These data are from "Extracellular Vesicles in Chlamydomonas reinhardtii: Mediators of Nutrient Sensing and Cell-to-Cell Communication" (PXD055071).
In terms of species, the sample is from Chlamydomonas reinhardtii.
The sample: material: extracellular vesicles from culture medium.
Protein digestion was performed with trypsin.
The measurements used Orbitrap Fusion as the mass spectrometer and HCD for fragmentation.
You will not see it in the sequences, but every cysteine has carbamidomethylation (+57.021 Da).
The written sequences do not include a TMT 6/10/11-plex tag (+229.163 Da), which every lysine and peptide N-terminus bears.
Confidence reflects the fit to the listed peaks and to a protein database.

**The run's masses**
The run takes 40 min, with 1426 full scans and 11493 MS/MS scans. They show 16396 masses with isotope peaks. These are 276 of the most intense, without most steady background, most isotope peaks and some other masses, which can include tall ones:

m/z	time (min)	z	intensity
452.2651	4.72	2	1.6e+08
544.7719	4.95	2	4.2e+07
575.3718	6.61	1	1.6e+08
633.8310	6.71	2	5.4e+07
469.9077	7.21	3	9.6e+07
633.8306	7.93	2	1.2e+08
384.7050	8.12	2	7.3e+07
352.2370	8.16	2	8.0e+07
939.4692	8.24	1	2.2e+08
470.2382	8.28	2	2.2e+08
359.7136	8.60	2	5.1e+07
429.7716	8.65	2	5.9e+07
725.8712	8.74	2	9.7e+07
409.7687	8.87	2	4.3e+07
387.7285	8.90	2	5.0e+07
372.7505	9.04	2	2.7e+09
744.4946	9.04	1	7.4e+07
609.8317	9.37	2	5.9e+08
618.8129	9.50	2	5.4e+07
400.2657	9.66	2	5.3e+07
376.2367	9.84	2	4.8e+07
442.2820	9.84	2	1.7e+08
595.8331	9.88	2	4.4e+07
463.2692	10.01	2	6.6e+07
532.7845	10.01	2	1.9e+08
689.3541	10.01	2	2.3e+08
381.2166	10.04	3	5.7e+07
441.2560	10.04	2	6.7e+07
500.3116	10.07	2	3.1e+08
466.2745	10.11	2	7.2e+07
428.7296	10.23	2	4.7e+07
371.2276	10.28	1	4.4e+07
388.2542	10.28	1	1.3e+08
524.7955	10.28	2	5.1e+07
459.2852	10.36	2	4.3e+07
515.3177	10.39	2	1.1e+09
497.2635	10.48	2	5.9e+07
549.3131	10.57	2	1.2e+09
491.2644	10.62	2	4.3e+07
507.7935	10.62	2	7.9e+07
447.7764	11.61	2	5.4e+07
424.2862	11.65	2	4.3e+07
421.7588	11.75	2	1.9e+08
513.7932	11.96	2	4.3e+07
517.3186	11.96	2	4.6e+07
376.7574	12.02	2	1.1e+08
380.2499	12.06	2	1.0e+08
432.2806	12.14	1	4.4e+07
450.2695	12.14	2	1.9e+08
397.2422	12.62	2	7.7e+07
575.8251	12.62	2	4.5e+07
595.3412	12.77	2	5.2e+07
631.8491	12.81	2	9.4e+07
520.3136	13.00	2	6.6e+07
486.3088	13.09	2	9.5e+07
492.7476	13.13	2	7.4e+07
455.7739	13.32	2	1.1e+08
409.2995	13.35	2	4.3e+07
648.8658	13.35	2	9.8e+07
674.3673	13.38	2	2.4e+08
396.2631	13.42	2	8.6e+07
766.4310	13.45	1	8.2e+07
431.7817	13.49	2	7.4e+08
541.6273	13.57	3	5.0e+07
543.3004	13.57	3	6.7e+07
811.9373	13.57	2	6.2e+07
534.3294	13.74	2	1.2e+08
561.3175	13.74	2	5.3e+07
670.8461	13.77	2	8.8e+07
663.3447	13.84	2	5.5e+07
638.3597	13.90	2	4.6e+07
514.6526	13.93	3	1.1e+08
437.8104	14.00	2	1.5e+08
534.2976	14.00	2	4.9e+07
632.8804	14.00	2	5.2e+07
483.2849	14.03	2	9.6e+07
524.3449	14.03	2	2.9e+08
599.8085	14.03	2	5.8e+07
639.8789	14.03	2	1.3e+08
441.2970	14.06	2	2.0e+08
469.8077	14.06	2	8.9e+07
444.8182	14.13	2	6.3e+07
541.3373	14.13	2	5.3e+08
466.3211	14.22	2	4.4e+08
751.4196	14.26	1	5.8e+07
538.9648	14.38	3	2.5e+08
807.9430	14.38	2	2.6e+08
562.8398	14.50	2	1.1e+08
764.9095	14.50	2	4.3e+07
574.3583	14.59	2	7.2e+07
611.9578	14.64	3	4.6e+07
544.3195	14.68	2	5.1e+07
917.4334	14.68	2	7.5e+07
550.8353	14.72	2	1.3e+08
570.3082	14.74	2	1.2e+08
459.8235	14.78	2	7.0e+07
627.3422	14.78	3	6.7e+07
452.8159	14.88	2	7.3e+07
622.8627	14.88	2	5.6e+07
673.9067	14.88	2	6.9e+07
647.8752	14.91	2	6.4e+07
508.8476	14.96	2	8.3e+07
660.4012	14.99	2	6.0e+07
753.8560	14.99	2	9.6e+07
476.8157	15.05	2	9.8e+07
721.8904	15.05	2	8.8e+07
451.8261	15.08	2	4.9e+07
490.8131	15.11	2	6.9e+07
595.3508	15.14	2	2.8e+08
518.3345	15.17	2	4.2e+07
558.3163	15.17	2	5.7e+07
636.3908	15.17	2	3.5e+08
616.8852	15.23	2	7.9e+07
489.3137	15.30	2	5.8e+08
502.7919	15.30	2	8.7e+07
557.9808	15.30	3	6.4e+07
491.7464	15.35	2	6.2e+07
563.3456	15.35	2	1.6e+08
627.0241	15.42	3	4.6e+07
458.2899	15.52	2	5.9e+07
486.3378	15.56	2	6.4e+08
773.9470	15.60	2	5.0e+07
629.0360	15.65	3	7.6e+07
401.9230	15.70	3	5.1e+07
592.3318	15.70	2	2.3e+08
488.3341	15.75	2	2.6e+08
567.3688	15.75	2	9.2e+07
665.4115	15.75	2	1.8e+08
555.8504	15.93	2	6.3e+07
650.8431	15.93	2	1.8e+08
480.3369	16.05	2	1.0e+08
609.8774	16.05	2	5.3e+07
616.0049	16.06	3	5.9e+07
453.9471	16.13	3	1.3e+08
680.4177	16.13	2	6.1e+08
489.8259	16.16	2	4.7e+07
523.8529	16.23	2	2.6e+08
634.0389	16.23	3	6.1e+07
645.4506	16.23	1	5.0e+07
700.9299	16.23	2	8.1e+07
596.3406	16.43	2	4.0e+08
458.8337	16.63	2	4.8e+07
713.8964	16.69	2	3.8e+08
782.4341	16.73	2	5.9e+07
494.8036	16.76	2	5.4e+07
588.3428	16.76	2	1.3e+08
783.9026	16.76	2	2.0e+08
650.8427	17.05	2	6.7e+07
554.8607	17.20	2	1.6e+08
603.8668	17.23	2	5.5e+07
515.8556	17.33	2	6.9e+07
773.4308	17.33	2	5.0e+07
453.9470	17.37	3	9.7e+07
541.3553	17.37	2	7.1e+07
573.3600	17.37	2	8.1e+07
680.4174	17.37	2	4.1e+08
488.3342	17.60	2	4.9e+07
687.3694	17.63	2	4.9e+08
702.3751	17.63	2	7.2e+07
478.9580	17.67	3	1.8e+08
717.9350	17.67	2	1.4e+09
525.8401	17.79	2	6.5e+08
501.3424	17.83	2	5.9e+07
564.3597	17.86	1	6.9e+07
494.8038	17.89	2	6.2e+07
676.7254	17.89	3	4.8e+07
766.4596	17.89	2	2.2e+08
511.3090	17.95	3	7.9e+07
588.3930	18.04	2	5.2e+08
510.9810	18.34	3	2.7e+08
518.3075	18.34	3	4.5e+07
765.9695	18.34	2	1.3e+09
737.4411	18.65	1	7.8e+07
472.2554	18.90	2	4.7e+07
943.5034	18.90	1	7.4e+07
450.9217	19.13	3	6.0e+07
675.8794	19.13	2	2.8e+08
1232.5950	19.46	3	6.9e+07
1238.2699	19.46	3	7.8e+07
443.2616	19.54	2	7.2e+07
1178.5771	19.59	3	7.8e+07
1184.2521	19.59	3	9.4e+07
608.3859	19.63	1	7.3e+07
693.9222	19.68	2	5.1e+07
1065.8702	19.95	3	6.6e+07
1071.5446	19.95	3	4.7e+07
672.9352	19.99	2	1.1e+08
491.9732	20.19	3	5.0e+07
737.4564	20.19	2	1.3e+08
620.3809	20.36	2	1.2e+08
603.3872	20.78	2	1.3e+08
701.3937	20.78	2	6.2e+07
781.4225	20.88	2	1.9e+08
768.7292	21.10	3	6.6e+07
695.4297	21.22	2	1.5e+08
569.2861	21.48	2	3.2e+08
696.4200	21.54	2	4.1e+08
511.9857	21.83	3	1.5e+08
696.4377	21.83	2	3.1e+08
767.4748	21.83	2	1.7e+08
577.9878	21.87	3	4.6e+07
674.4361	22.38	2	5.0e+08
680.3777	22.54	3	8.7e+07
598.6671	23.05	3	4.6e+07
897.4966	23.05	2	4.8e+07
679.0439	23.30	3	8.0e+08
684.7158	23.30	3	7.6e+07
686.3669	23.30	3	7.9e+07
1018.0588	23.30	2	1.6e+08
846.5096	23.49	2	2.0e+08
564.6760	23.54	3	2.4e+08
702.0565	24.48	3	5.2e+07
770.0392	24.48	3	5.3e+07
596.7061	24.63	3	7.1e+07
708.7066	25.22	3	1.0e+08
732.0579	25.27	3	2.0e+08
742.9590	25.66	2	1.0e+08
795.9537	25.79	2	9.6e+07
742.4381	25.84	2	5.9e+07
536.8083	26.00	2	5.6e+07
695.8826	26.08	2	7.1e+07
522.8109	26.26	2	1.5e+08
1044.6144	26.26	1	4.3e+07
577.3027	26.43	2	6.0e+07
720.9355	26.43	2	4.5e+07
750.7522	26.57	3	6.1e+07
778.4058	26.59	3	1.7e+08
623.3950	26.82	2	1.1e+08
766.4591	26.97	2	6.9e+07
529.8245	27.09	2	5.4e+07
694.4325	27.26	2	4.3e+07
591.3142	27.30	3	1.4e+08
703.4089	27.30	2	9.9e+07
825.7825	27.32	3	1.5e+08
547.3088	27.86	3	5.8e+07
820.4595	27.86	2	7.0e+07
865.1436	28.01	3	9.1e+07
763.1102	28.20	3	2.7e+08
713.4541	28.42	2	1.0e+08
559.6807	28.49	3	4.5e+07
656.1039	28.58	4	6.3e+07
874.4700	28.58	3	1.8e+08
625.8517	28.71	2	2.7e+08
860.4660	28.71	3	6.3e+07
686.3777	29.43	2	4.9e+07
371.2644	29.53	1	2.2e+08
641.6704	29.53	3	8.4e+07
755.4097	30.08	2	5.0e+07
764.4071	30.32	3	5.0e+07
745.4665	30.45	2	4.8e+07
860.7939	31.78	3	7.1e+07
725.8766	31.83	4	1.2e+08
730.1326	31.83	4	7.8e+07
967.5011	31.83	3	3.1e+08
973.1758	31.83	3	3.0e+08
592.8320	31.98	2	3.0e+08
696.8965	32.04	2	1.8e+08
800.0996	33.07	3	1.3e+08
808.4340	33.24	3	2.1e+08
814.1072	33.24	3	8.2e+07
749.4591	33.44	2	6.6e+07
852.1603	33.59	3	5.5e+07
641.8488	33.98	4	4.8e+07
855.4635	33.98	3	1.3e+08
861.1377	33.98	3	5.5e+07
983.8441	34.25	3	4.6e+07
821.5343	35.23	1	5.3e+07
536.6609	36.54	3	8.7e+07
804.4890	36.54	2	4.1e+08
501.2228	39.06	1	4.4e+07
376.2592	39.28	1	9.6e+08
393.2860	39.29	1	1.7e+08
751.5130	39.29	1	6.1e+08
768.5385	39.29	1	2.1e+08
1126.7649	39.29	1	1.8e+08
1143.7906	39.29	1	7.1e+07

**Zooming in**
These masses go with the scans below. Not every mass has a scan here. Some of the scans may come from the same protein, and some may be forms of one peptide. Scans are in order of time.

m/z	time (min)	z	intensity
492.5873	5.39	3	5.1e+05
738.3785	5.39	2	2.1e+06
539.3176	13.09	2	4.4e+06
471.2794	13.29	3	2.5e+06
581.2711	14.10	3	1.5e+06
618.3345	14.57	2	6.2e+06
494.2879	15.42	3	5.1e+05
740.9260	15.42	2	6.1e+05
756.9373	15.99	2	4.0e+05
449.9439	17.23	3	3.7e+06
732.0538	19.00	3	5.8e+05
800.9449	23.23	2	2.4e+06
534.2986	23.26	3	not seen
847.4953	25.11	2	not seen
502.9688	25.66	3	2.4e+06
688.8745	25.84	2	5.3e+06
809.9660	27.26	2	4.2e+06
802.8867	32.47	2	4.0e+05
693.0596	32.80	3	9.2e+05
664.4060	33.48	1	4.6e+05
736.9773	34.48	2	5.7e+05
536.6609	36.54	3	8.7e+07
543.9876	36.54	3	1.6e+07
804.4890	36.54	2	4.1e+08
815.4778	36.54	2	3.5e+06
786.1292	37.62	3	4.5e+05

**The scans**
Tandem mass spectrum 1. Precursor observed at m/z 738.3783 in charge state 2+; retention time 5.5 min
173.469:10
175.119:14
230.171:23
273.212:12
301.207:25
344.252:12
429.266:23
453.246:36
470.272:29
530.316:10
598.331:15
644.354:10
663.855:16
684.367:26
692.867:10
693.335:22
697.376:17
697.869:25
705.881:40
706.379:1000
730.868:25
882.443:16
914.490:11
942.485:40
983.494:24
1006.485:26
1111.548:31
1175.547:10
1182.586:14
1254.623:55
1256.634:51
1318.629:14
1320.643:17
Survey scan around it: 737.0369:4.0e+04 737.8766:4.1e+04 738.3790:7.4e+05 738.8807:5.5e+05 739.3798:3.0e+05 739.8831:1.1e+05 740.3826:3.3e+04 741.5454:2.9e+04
Top hit: AQTGGM(+15.99)SQPPTR (0.90)
Fragment assignments: y1 = 175.12, y4 = 470.27, y5 = 598.33, y11 = 1175.55, b1 = 301.21, b2 = 429.27, b3 = 530.32, b5 = 644.35, b8 = 1006.49, y4-NH3 = 453.25, y9-CH4SO = 882.44, y10-CH4SO = 983.49, y11-CH4SO = 1111.55, b8-CH4SO = 942.49, b10-H2O = 1182.59, a1 = 273.21, precursor-CH4SO++ = 706.38, intact tag = 230.17

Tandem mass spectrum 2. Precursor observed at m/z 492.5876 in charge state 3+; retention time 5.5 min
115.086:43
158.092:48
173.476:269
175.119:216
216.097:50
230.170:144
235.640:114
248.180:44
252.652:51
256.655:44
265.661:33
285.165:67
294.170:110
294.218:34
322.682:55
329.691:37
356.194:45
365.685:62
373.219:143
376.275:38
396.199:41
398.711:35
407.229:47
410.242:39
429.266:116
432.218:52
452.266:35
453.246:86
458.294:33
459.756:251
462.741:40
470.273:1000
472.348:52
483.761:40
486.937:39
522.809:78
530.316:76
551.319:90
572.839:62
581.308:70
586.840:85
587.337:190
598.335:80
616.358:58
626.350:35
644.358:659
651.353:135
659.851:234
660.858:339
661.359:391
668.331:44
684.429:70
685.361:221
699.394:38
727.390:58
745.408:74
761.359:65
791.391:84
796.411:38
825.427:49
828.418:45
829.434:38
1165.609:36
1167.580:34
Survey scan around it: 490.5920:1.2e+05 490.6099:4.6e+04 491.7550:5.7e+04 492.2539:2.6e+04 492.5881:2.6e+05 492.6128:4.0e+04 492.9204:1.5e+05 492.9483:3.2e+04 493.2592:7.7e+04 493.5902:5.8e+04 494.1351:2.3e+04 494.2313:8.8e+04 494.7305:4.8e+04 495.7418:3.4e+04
Same neutral mass as scan 1, in a different charge state and at about the same time. The peaks in common include that scan's b2, b3, b5, y1, y4 and y5.
Top hit: AQTGGM(+15.99)SQPPTR (0.99)
Fragment assignments: y1 = 175.12, y3 = 373.22, y4 = 470.27, y4++ = 235.64, y5 = 598.34, y6 = 685.36, b2 = 429.27, b3 = 530.32, b4 = 587.34, b5 = 644.36, b6 = 791.39, y1-NH3 = 158.09, y3-NH3 = 356.19, y4-H2O = 452.27, y4-NH3 = 453.25, y5-NH3 = 581.31, y6-NH3 = 668.33, y8-CH4SO = 825.43, b5-H2O = 626.35, b6-CH4SO = 727.39, a5 = 616.36, int. SQ = 216.10, intact tag = 230.17

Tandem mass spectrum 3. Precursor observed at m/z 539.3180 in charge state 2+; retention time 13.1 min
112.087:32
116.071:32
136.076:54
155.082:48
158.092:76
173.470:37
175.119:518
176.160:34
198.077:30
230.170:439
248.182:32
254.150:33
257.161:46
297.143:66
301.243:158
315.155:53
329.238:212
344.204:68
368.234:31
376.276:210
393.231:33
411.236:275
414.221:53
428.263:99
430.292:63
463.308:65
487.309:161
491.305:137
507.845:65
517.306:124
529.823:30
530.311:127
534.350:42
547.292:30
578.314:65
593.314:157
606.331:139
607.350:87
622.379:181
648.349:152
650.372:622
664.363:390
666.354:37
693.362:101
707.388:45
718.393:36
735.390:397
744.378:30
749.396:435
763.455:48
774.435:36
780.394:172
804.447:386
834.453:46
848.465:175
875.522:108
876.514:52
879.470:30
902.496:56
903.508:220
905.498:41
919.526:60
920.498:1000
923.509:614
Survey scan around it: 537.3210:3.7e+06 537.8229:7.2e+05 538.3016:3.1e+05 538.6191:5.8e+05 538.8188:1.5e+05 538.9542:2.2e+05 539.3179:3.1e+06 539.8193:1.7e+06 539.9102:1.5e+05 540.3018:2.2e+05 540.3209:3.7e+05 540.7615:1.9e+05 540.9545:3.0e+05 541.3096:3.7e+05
Top hit: VTGYPGVR (0.90)
Fragment assignments: y1 = 175.12, y4 = 428.26, y6 = 648.35, y7 = 749.40, b1 = 329.24, b3 = 487.31, b4 = 650.37, b6 = 804.45, b7 = 903.51, y1-NH3 = 158.09, y2-NH3 = 257.16, y4-NH3 = 411.24, a1 = 301.24, a4 = 622.38, a7 = 875.52, precursor-H2O++ = 530.31, int. PGV = 254.15, immonium R-NH3 = 112.09, immonium Y = 136.08, intact tag = 230.17
Probable second peptide in the scan: YAEAAVSSDDK (3+), giving y1 = 376.28, y2 = 491.31, b3 = 593.31, y3 = 606.33, y4 = 693.36, b5 = 735.39, y5 = 780.39, b6 = 834.45, y6 = 879.47

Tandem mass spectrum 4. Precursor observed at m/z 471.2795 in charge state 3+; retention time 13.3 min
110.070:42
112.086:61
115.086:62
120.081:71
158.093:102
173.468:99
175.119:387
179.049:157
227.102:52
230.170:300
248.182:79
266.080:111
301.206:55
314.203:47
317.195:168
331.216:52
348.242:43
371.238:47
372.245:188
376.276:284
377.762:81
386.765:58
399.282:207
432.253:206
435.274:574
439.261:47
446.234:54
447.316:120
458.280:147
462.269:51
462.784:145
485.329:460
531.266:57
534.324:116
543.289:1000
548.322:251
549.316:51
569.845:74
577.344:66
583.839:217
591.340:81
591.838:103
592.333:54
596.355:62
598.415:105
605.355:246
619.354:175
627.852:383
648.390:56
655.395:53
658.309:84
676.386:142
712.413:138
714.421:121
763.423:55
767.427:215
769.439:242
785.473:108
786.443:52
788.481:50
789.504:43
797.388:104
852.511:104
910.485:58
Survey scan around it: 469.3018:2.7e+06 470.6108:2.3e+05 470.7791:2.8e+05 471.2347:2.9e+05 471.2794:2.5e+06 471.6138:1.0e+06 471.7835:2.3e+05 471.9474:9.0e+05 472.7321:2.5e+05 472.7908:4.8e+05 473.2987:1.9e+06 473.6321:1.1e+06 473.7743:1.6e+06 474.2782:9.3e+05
Top hit: AALIRDPEAAR (0.99)
Fragment assignments: y1 = 175.12, y3 = 317.20, y4 = 446.23, y5 = 543.29, y6 = 658.31, b1 = 301.21, b2 = 372.25, b3 = 485.33, b4 = 598.42, b5++ = 377.76, b6++ = 435.27, b8++ = 548.32, b9++ = 583.84, b10++ = 619.35, y1-NH3 = 158.09, y7-NH3 = 797.39, y8-NH3 = 910.49, b6-NH3 = 852.51, int. PE = 227.10, immonium R-NH3 = 112.09, intact tag = 230.17

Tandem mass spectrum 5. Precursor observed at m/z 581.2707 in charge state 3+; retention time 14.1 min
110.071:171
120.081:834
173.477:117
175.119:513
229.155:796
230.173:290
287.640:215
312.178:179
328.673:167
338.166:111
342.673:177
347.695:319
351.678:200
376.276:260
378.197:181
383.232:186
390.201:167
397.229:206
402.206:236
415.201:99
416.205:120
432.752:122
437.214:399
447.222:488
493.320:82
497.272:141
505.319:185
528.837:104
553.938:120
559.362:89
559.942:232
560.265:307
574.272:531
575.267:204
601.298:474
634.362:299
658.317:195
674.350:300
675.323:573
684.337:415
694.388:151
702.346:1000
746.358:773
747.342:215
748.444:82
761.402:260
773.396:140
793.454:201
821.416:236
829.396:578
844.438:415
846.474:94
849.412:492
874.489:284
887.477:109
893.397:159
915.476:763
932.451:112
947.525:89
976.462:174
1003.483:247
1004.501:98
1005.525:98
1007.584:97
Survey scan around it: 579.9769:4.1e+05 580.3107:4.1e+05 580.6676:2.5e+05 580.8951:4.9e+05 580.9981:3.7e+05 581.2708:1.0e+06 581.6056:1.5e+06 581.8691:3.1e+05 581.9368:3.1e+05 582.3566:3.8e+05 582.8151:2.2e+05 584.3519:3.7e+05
Top hit: CGPGTFM(+15.99)ATHFDR (0.99)
Fragment assignments: y1 = 175.12, y3 = 437.21, y4 = 574.27, y4++ = 287.64, y5 = 675.32, y5++ = 338.17, y6 = 746.36, y7 = 893.40, b1 = 390.20, b2 = 447.22, b4 = 601.30, b5 = 702.35, b6 = 849.41, y7-CH4SO = 829.40, y8-CH4SO = 976.46, b5-H2O = 684.34, b7-CH4SO = 932.45, b8-CH4SO = 1003.48, a5 = 674.35, a6 = 821.42, precursor-CH4SO+++ = 559.94, precursor-H2O+++ = 575.27, immonium H = 110.07, immonium F = 120.08

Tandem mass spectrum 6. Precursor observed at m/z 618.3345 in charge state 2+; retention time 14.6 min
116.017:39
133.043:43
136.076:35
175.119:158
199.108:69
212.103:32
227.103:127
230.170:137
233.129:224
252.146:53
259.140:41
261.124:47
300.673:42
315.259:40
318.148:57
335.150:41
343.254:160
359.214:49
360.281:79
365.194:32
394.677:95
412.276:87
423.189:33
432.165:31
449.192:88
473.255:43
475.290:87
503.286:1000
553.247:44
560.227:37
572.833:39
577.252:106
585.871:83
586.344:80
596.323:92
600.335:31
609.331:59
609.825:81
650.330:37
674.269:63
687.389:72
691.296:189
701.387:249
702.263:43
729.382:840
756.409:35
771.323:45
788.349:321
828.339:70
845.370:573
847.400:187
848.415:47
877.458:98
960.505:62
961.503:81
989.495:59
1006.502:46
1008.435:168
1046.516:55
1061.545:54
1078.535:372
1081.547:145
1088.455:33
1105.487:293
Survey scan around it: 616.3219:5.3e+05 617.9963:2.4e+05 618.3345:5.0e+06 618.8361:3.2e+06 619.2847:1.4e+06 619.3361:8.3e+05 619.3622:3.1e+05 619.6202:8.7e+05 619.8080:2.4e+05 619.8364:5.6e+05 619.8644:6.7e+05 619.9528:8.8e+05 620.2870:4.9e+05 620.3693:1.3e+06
Top hit: ENITCLTR (0.90)
Fragment assignments: y1 = 175.12, y5 = 650.33, y7 = 877.46, b1 = 359.21, b2 = 473.26, b3 = 586.34, b4 = 687.39, b6 = 960.51, b7 = 1061.55, y2-NH3 = 259.14, precursor-H2O++ = 609.33, precursor-NH3++ = 609.83, immonium C(cam) = 133.04, intact tag = 230.17

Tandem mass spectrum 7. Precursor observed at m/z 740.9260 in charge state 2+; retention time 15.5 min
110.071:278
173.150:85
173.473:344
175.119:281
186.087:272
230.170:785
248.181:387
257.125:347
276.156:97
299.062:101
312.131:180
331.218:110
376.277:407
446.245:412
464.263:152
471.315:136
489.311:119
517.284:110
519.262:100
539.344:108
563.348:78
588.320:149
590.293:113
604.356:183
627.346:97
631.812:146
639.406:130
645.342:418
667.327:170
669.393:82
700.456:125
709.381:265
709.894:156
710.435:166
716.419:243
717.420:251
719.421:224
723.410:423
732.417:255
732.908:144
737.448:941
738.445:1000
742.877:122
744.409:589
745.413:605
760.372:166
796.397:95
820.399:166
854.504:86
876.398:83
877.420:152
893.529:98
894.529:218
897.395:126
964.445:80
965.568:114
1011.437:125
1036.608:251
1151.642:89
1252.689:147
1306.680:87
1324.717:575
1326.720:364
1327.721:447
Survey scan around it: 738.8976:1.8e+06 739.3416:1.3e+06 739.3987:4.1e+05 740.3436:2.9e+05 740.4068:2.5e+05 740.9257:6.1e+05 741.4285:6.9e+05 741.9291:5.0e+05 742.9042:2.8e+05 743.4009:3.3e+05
Top hit: TDAAGVPTYK (0.99)
Fragment assignments: y1 = 376.28, y2 = 539.34, y4 = 737.45, y6 = 893.53, b1 = 331.22, b2 = 446.25, b3 = 517.28, b4 = 588.32, b5 = 645.34, b6 = 744.41, y4-H2O = 719.42, a6 = 716.42, precursor-NH3++ = 732.42, intact tag = 230.17

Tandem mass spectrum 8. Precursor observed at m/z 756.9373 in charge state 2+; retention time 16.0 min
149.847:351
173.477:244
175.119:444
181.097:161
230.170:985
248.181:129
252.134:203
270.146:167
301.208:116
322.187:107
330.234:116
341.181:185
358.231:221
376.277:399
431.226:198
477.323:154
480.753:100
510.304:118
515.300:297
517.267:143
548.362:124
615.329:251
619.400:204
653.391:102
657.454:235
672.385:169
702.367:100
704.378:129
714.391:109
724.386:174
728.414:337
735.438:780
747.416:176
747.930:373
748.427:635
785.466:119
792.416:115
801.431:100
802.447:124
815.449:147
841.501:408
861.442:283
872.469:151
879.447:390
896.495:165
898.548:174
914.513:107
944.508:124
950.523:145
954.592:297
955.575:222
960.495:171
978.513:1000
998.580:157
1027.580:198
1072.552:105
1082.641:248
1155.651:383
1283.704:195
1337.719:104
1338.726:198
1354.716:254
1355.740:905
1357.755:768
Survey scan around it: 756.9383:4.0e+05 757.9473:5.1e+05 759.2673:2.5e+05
Top hit: QQELLLQQQR (0.99)
Fragment assignments: y1 = 175.12, y5 = 672.39, y6 = 785.47, y7 = 898.55, y8 = 1027.58, y9 = 1155.65, b1 = 358.23, b3 = 615.33, b4 = 728.41, b5 = 841.50, b6 = 954.59, b7 = 1082.64, a1 = 330.23, precursor-H2O++ = 747.93, precursor-NH3++ = 748.43, intact tag = 230.17

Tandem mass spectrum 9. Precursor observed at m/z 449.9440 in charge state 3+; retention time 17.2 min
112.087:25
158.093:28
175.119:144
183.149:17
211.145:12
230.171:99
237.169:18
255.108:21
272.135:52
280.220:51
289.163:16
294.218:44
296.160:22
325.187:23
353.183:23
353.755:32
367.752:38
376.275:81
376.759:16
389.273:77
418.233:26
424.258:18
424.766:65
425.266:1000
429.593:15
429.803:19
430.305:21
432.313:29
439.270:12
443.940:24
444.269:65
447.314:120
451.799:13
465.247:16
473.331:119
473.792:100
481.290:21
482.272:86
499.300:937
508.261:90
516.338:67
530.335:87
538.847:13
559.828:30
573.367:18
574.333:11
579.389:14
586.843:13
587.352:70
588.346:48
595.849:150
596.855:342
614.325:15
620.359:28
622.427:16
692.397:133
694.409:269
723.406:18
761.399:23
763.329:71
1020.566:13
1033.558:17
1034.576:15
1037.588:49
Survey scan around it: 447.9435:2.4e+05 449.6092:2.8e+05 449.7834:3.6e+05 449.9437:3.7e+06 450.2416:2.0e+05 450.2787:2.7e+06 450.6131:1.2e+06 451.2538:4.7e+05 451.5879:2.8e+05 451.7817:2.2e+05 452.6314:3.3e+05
Top hit: KFDPLNR (0.95)
Fragment assignments: y1 = 175.12, y2 = 289.16, y4 = 499.30, y5 = 614.33, y6 = 761.40, b1++ = 294.22, b2++ = 367.75, b3++ = 425.27, b4++ = 473.79, b5++ = 530.34, b6++ = 587.35, y1-NH3 = 158.09, y2-NH3 = 272.14, y4-H2O = 481.29, y4-NH3 = 482.27, precursor-H2O+++ = 443.94, precursor-NH3+++ = 444.27, int. PL-CO = 183.15, int. PL = 211.15, int. PLN = 325.19, immonium R-NH3 = 112.09, intact tag = 230.17

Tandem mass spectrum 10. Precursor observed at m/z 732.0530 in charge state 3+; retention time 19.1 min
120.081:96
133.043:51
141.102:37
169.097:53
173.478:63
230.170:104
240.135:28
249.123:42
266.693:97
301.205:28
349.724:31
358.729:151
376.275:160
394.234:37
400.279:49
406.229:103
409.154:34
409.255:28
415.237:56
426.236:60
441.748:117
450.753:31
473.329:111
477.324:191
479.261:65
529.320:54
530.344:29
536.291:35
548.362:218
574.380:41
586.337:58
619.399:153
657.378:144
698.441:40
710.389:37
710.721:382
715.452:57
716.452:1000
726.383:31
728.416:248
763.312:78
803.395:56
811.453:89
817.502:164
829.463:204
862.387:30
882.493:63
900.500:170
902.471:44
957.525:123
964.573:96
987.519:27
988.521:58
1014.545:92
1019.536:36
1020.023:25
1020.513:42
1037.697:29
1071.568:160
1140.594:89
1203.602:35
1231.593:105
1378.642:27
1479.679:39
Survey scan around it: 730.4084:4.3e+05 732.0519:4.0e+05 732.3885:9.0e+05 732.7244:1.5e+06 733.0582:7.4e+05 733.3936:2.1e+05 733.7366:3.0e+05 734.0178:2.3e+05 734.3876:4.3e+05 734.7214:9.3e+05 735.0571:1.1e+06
Top hit: ESEVEVVNLDM(+15.99)GDKR (0.90)
Fragment assignments: y2++ = 266.69, y5++ = 426.24, b5 = 803.40, b6 = 902.47, y5-CH4SO++ = 394.23, precursor-CH4SO+++ = 710.72, precursor-NH3+++ = 726.38, intact tag = 230.17

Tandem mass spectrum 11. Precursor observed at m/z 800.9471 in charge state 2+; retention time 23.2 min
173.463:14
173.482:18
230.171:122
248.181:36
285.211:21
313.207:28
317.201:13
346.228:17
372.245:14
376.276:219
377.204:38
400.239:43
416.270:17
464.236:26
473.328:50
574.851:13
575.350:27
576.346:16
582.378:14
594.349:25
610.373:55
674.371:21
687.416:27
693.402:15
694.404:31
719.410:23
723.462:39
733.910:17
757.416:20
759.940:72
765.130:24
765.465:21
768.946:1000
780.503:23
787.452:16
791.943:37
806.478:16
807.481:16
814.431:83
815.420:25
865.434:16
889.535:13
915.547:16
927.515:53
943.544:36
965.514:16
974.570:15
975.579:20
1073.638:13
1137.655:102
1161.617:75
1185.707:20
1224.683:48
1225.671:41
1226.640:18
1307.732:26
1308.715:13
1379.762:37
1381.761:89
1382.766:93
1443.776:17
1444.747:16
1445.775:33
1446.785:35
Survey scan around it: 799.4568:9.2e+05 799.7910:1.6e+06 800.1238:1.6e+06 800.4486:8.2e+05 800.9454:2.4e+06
Top hit: M(+15.99)SPILGYW(+31.99)K (0.90)
Fragment assignments: y1 = 376.28, y2 = 594.35, y3 = 757.42, y4 = 814.43, y5 = 927.52, y7 = 1137.66, y8 = 1224.68, b1 = 377.20, b2 = 464.24, b4 = 674.37, b5 = 787.45, b2-CH4SO = 400.24, b4-CH4SO = 610.37, b5-CH4SO = 723.46, b7-CH4SO = 943.54, b8-CH4SO = 1161.62, precursor-CH4SO++ = 768.95, precursor-H2O++ = 791.94, intact tag = 230.17

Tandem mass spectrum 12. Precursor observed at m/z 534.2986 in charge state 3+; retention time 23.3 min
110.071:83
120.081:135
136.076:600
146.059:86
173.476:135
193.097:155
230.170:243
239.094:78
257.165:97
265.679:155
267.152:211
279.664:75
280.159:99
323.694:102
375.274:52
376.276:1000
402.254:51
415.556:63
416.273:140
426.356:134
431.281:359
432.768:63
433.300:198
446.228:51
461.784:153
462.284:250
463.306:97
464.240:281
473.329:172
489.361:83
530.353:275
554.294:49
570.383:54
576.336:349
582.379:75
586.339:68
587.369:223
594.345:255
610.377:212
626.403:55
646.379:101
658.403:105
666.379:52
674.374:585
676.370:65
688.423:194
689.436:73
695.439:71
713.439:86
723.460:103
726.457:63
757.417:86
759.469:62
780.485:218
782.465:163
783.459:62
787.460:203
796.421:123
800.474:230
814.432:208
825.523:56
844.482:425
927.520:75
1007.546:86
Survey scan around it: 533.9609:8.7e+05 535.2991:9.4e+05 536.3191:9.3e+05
Same neutral mass as scan 11, at another charge and at about the same time. Recurring here: scan 11's b2, b4, b5, y1, y2, y3, y4 and y5.
Top hit: M(+15.99)SPILGYW(+31.99)K (0.90)
Fragment assignments: y1 = 376.28, y2 = 594.35, y3 = 757.42, y4 = 814.43, y5 = 927.52, b2 = 464.24, b4 = 674.37, b5 = 787.46, b6 = 844.48, b7 = 1007.55, y2-H2O = 576.34, y4-H2O = 796.42, b2-H2O = 446.23, b4-CH4SO = 610.38, b5-CH4SO = 723.46, b6-CH4SO = 780.49, a4 = 646.38, a5 = 759.47, immonium Y = 136.08, intact tag = 230.17

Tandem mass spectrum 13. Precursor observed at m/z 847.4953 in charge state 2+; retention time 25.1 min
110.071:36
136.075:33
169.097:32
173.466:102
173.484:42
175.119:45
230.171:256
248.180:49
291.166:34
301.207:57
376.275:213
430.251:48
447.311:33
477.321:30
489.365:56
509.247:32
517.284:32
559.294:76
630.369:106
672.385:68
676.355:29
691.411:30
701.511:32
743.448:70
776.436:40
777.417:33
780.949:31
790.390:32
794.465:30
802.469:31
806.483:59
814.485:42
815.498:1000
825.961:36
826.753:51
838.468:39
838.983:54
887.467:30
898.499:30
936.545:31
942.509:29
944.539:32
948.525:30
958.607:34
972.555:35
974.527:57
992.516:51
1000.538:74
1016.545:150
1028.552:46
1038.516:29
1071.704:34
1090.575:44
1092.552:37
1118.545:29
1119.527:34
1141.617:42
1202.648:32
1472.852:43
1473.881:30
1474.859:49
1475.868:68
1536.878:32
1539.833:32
Top hit: AEEISSM(+15.99)VLIK (0.99)
Fragment assignments: y1 = 376.28, y2 = 489.37, y4 = 701.51, b1 = 301.21, b2 = 430.25, b3 = 559.29, b4 = 672.39, b8 = 1092.55, y8-CH4SO = 1071.70, b8-CH4SO = 1028.55, precursor-CH4SO++ = 815.50, precursor-NH3++ = 838.98, intact tag = 230.17

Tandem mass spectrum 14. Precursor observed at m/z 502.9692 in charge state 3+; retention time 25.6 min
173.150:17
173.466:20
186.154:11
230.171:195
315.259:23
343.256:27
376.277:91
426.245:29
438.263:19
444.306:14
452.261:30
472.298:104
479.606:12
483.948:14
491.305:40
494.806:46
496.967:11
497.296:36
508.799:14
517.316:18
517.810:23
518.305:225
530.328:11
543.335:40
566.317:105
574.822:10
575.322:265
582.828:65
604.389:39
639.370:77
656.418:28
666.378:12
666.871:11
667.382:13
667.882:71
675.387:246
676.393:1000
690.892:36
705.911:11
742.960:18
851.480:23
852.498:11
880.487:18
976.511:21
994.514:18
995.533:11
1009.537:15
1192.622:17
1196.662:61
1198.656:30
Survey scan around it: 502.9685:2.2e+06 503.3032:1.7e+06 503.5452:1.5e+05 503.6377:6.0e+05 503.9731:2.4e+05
Top hit: no confident match

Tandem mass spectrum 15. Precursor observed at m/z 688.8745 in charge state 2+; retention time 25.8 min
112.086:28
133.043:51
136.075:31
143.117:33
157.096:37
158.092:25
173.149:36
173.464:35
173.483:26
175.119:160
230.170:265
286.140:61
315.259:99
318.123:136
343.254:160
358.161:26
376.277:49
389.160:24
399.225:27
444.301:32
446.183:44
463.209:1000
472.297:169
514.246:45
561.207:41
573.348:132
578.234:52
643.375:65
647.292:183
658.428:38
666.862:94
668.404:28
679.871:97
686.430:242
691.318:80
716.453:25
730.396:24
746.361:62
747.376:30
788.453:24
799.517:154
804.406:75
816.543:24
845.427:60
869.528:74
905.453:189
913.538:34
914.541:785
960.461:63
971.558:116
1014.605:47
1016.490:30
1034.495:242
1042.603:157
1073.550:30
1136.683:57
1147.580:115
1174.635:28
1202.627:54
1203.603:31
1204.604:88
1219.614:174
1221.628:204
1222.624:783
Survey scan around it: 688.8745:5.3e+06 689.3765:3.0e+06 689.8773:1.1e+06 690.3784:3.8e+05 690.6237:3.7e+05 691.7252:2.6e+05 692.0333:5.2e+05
Top hit: LETLIDGACR (0.99)
Fragment assignments: y1 = 175.12, y4 = 463.21, y5 = 578.23, y6 = 691.32, y7 = 804.41, y8 = 905.45, y9 = 1034.50, b1 = 343.25, b2 = 472.30, b3 = 573.35, b4 = 686.43, b5 = 799.52, b6 = 914.54, b7 = 971.56, b8 = 1042.60, b9 = 1202.63, y1-NH3 = 158.09, y2-NH3 = 318.12, y3-NH3 = 389.16, y4-NH3 = 446.18, y5-NH3 = 561.21, y9-H2O = 1016.49, a1 = 315.26, a2 = 444.30, a8 = 1014.61, a9 = 1174.64, precursor-H2O++ = 679.87, int. IDG = 286.14, int. LIDG = 399.23, immonium R-NH3 = 112.09, immonium C(cam) = 133.04, intact tag = 230.17

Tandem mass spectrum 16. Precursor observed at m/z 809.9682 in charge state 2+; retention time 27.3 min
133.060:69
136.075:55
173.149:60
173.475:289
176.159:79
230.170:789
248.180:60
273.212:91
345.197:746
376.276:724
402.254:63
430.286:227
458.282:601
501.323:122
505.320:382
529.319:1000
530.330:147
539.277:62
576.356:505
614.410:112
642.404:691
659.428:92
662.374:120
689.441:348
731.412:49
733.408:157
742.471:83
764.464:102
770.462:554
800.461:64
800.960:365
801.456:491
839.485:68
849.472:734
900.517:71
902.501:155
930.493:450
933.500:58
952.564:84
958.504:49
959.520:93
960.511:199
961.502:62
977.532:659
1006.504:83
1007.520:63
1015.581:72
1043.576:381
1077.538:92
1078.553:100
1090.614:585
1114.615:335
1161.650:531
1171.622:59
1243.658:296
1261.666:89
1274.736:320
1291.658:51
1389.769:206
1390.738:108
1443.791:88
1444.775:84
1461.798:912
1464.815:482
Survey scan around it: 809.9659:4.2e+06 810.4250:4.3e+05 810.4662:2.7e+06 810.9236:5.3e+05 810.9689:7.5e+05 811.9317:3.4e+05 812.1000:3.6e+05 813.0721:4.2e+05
Top hit: DLALQCLAEK (0.99)
Fragment assignments: y1 = 376.28, y2 = 505.32, y3 = 576.36, y4 = 689.44, y5 = 849.47, y6 = 977.53, y7 = 1090.61, y8 = 1161.65, y9 = 1274.74, b1 = 345.20, b2 = 458.28, b3 = 529.32, b4 = 642.40, b5 = 770.46, b6 = 930.49, b7 = 1043.58, b8 = 1114.62, b9 = 1243.66, y6-H2O = 959.52, y6-NH3 = 960.51, a2 = 430.29, a3 = 501.32, a4 = 614.41, a5 = 742.47, a6 = 902.50, a7 = 1015.58, precursor-H2O++ = 800.96, precursor-NH3++ = 801.46, intact tag = 230.17

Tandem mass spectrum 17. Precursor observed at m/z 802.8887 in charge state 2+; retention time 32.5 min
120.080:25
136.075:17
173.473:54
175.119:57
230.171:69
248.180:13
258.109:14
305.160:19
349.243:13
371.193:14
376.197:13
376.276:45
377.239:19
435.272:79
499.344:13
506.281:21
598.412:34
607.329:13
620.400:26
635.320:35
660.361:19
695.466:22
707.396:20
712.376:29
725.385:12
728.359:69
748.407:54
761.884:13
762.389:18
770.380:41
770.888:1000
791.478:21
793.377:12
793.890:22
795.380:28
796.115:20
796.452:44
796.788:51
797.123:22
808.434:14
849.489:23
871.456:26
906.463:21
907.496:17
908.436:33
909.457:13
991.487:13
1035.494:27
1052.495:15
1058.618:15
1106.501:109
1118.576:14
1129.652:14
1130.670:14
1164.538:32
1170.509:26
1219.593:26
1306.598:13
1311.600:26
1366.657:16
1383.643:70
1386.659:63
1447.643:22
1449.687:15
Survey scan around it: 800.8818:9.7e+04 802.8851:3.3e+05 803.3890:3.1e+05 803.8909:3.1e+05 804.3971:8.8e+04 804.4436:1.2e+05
Top hit: FEELCM(+15.99)DLFR (0.90)
Fragment assignments: y1 = 175.12, y3 = 435.27, b1 = 377.24, b2 = 506.28, b3 = 635.32, b4 = 748.41, b5 = 908.44, b7 = 1170.51, y2-NH3 = 305.16, y8-CH4SO = 1035.49, y9-CH4SO = 1164.54, b7-CH4SO = 1106.50, b8-CH4SO = 1219.59, b9-CH4SO = 1366.66, a1 = 349.24, a3 = 607.33, precursor-CH4SO++ = 770.89, immonium F = 120.08, intact tag = 230.17

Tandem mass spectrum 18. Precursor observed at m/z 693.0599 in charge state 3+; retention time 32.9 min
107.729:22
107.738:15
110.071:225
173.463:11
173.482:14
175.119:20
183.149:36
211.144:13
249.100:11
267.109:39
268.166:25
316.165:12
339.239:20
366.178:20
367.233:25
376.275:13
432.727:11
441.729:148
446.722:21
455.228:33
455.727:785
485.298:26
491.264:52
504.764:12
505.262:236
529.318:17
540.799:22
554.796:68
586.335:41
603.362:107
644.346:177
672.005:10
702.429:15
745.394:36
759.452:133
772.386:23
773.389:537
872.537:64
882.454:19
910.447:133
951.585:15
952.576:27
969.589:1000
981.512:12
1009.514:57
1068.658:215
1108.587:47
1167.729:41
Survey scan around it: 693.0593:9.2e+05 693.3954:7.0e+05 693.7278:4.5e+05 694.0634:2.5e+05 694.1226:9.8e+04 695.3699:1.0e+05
Top hit: EGLDEHVVPIGVPAFLR (0.99)
Fragment assignments: y1 = 175.12, y5 = 603.36, y6 = 702.43, y7 = 759.45, y8 = 872.54, y9 = 969.59, y9++ = 485.30, y10 = 1068.66, y11 = 1167.73, b3 = 529.32, b4 = 644.35, b5 = 773.39, b6 = 910.45, b6++ = 455.73, b7 = 1009.51, b7++ = 505.26, b8 = 1108.59, b8++ = 554.80, y5-NH3 = 586.34, b6-H2O++ = 446.72, a5 = 745.39, a6 = 882.45, int. PI-CO = 183.15, int. PI = 211.14, int. EH-H2O = 249.10, int. EH = 267.11, int. PIG = 268.17, int. PAF = 316.17, int. EHV = 366.18, int. VPIG = 367.23, immonium H = 110.07

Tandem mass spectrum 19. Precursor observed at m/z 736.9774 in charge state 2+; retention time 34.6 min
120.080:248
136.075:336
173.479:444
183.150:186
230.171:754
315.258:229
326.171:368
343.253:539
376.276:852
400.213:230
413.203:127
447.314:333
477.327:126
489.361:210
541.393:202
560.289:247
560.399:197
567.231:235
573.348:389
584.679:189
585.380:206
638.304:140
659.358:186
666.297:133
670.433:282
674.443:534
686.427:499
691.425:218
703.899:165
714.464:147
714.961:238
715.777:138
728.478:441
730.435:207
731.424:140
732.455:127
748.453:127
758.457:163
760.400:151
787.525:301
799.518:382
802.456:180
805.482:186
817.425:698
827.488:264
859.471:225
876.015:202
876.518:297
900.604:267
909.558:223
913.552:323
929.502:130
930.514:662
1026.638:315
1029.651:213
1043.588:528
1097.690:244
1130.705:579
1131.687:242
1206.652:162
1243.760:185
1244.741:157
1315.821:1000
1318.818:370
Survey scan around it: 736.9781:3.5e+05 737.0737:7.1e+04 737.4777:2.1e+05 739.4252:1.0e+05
Top hit: LTELINLAK (0.99)
Fragment assignments: y1 = 376.28, y2 = 447.31, y3 = 560.40, y4 = 674.44, y5 = 787.53, y6 = 900.60, y7 = 1029.65, y8 = 1130.71, b1 = 343.25, b3 = 573.35, b4 = 686.43, b5 = 799.52, b6 = 913.55, b7 = 1026.64, b8 = 1097.69, a1 = 315.26, intact tag = 230.17

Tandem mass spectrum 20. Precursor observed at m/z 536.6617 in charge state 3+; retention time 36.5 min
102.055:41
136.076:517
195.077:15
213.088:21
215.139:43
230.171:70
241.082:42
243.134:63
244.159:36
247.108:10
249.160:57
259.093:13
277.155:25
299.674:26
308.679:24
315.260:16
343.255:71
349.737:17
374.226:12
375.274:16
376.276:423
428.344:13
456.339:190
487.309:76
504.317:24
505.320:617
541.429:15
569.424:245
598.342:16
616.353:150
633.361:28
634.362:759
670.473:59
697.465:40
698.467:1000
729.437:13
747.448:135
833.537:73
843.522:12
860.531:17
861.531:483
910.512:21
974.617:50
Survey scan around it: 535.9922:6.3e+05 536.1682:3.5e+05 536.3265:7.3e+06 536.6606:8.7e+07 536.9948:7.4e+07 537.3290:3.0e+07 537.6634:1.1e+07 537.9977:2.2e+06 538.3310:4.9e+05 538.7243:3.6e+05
Top hit: LLLEYLEEK (0.99)
Fragment assignments: y1 = 376.28, y2 = 505.32, y3 = 634.36, y4 = 747.45, y4++ = 374.23, y5 = 910.51, y8++ = 633.36, b1 = 343.26, b2 = 456.34, b3 = 569.42, b4 = 698.47, b5 = 861.53, b6 = 974.62, y2-H2O = 487.31, y2-H2O++ = 244.16, y3-H2O = 616.35, y3-H2O++ = 308.68, y4-H2O = 729.44, b5-H2O = 843.52, a1 = 315.26, a2 = 428.34, a3 = 541.43, a4 = 670.47, a5 = 833.54, int. LE-CO = 215.14, int. EE-H2O = 241.08, int. LE = 243.13, int. YL-CO = 249.16, int. EE = 259.09, int. YL = 277.16, immonium E = 102.06, immonium Y = 136.08, intact tag = 230.17

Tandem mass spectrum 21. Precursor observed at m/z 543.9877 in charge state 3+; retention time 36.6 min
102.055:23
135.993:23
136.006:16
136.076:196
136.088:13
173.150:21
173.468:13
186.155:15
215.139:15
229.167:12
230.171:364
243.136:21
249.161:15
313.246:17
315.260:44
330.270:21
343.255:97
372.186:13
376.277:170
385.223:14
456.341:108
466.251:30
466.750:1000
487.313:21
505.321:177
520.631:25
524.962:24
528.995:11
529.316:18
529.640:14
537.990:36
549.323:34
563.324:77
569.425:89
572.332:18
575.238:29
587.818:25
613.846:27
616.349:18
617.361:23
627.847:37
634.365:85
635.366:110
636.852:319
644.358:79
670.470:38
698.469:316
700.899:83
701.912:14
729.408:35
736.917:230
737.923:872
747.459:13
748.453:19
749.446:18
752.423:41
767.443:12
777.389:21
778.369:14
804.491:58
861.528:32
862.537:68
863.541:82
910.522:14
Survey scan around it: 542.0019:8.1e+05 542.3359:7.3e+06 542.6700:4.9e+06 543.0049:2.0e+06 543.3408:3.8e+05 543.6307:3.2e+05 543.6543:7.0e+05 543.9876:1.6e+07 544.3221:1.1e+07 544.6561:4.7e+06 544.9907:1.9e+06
Compared with scan 20, the neutral mass is about 21.98 Da heavier. The peaks in common include that scan's b1, b2, b3, b4, b5, y1 and y2. Shifted by that mass, divided by the ion's charge: that scan's y4++ to 385.22, y8++ to 644.36.
Top hit: LLLEYLEEK and a sodium ion in place of a proton (+21.982 Da), position not fixed by the fragments (0.90)
Fragment assignments: y1 = 376.28, y2 = 505.32, y4++ = 385.22, y5++ = 466.75, y7++ = 587.82, y8++ = 644.36, b1 = 343.26, b2 = 456.34, b3 = 569.43, b4 = 698.47, b5 = 861.53, y2-H2O = 487.31, a1 = 315.26, a4 = 670.47, precursor-H2O+++ = 537.99, int. LE-CO = 215.14, int. LE = 243.14, immonium E = 102.06, immonium Y = 136.08, intact tag = 230.17

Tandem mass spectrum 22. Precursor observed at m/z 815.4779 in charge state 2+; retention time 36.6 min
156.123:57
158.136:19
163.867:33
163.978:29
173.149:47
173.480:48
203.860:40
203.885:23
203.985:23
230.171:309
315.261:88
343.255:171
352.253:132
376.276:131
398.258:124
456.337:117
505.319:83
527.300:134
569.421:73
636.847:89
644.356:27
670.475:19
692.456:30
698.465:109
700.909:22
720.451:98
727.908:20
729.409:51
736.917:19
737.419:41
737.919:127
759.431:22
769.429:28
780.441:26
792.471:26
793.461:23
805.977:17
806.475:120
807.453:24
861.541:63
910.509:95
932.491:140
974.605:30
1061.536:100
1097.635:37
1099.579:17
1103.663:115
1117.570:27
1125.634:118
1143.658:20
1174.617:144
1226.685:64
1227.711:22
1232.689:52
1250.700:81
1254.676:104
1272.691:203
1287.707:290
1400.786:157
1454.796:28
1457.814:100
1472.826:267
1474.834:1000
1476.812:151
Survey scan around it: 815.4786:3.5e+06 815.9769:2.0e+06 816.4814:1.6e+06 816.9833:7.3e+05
The same neutral mass as scan 21, at another charge and at about the same time. A modification may sit on another residue here, which would move the fragments between the two sites. The peaks in common include that scan's b1, b2, b3, b4, y1 and y8++.
Top hit: LLLEYLEEK plus a sodium ion in place of a proton (+21.982 Da), site not determined (0.90)
Fragment assignments: y1 = 376.28, y2 = 527.30, y4 = 769.43, y5 = 932.49, y6 = 1061.54, y7 = 1174.62, y8 = 1287.71, y8++ = 644.36, b1 = 343.26, b2 = 456.34, b3 = 569.42, b4 = 698.47, b6 = 974.61, b7 = 1103.66, b8 = 1254.68, a1 = 315.26, a4 = 670.48, a8 = 1226.69, precursor-H2O++ = 806.48, intact tag = 230.17

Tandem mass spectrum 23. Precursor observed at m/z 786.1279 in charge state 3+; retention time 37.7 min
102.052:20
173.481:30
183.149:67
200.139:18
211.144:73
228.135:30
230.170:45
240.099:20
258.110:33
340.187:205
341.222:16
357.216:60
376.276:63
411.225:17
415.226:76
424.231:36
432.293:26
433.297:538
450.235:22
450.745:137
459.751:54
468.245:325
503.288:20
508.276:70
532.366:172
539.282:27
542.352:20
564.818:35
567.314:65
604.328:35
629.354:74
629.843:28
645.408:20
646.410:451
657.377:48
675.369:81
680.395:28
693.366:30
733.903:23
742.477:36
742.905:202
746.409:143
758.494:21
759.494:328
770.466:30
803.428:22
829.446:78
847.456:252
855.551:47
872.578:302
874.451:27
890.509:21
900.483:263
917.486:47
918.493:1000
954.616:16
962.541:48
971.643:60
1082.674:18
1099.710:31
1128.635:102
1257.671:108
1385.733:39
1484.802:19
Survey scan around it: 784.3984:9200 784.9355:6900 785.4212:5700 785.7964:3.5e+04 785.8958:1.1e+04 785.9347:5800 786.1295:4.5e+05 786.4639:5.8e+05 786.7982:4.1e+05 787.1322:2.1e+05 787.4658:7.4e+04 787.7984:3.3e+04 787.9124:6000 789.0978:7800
Top hit: CITAATAPLEQVLLNVGK (0.99)
Fragment assignments: y1 = 376.28, y2 = 433.30, y3 = 532.37, y4 = 646.41, y5 = 759.49, y6 = 872.58, y7 = 971.64, y8 = 1099.71, b2 = 503.29, b3 = 604.33, b4 = 675.37, b5 = 746.41, b6 = 847.46, b7 = 918.49, b9 = 1128.64, b10 = 1257.67, b11 = 1385.73, b12 = 1484.80, y6-NH3 = 855.55, y7-NH3 = 954.62, y8-NH3 = 1082.67, b6-H2O = 829.45, b7-H2O = 900.48, int. PL-CO = 183.15, int. QV-CO = 200.14, int. PL = 211.14, int. QV = 228.14, int. EQ-H2O = 240.10, int. EQ = 258.11, int. PLE = 340.19, int. QVL = 341.22, int. ITAA = 357.22, int. APLE = 411.23, int. PLEQ = 468.25, int. PLEQV = 567.31, int. PLEQVL = 680.40, intact tag = 230.17

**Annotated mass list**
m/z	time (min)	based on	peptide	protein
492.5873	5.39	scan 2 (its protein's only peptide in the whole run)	AQTGGM(+15.99)SQPPTR	SRCR domain-containing protein (A0A2K3D9D1) (rests on one peptide)
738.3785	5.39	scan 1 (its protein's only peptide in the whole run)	AQTGGM(+15.99)SQPPTR	SRCR domain-containing protein (A0A2K3D9D1) (rests on one peptide)
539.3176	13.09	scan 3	VTGYPGVR	Protein kinase domain-containing protein (A0A2K3DDD0)
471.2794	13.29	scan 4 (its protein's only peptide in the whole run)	AALIRDPEAAR	Thioredoxin domain-containing protein (A0A2K3CSL7) (rests on one peptide)
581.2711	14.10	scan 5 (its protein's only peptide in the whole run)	CGPGTFM(+15.99)ATHFDR	Uncharacterized protein (A8HVK4) (rests on one peptide)
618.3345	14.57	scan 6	ENITCLTR	Malate dehydrogenase (A0A2K3E3Q0)
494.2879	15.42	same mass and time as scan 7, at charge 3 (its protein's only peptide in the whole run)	TDAAGVPTYK	tRNA-binding domain-containing protein (A0A2K3DVD7) (rests on one peptide)
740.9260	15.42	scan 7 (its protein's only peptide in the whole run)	TDAAGVPTYK	tRNA-binding domain-containing protein (A0A2K3DVD7) (rests on one peptide)
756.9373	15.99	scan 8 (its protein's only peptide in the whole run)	QQELLLQQQR	ARID domain-containing protein (A0A2K3D2T6) (rests on one peptide)
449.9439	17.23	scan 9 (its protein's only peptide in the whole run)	KFDPLNR	Uncharacterized protein (A8JCJ2) (rests on one peptide)
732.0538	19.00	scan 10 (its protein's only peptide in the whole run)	ESEVEVVNLDM(+15.99)GDKR	Glutathione S-transferase (A0A2K3CWI8) (rests on one peptide)
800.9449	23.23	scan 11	M(+15.99)SPILGYW(+31.99)K	Glutathione S-transferase class-mu 26 kDa isozyme (P08515)
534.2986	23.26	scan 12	M(+15.99)SPILGYW(+31.99)K	Glutathione S-transferase class-mu 26 kDa isozyme (P08515)
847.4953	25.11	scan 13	AEEISSM(+15.99)VLIK	HSP70
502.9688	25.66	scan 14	unknown	-
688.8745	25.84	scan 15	LETLIDGACR	Pherophorin domain-containing protein (A0A2K3D8X3)
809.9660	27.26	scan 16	DLALQCLAEK	Malate dehydrogenase (A0A2K3E3Q0)
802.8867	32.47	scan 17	FEELCM(+15.99)DLFR	HSP70
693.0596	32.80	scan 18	EGLDEHVVPIGVPAFLR	Protein kinase domain-containing protein (A0A2K3DDD0)
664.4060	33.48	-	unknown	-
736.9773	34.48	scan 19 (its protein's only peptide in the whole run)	LTELINLAK	DNA-directed RNA polymerase subunit (A0A2K3CV27) (rests on one peptide)
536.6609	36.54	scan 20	LLLEYLEEK	Glutathione S-transferase class-mu 26 kDa isozyme (P08515)
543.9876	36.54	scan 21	LLLEYLEEK plus a sodium ion in place of a proton (+21.982 Da), site not determined	Glutathione S-transferase class-mu 26 kDa isozyme (P08515)
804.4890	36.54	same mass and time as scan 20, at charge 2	LLLEYLEEK	Glutathione S-transferase class-mu 26 kDa isozyme (P08515)
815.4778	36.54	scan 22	LLLEYLEEK plus a sodium ion in place of a proton (+21.982 Da), site not determined	Glutathione S-transferase class-mu 26 kDa isozyme (P08515)
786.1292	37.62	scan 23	CITAATAPLEQVLLNVGK	Pherophorin domain-containing protein (A0A2K3D8X3)

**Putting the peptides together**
- Scans 3 and 18: 2 peptides of Protein kinase domain-containing protein (CHLRE_09g393650v5, A0A2K3DDD0). These scans cover residues 187-194 and 368-384 of its 894 residues.
- Scans 6 and 16: 2 peptides of Malate dehydrogenase (CHLRE_02g145800v5, A0A2K3E3Q0). These scans cover residues 180-187 and 350-359 of its 360 residues.
- Scans 11, 12, 20, 21 and 22: 2 peptides of Glutathione S-transferase class-mu 26 kDa isozyme (P08515, Schistosoma japonicum). These scans cover residues 1-9 and 19-27 of its 218 residues.
- Scans 13 and 17: 2 peptides of Heat shock 70 kDa protein (HSP70, P25840). These scans cover residues 118-128 and 308-317 of its 650 residues.
- Scans 15 and 23: 2 peptides of Pherophorin domain-containing protein (CHLRE_11g483351v5, A0A2K3D8X3). These scans cover residues 131-148 and 864-873 of its 964 residues.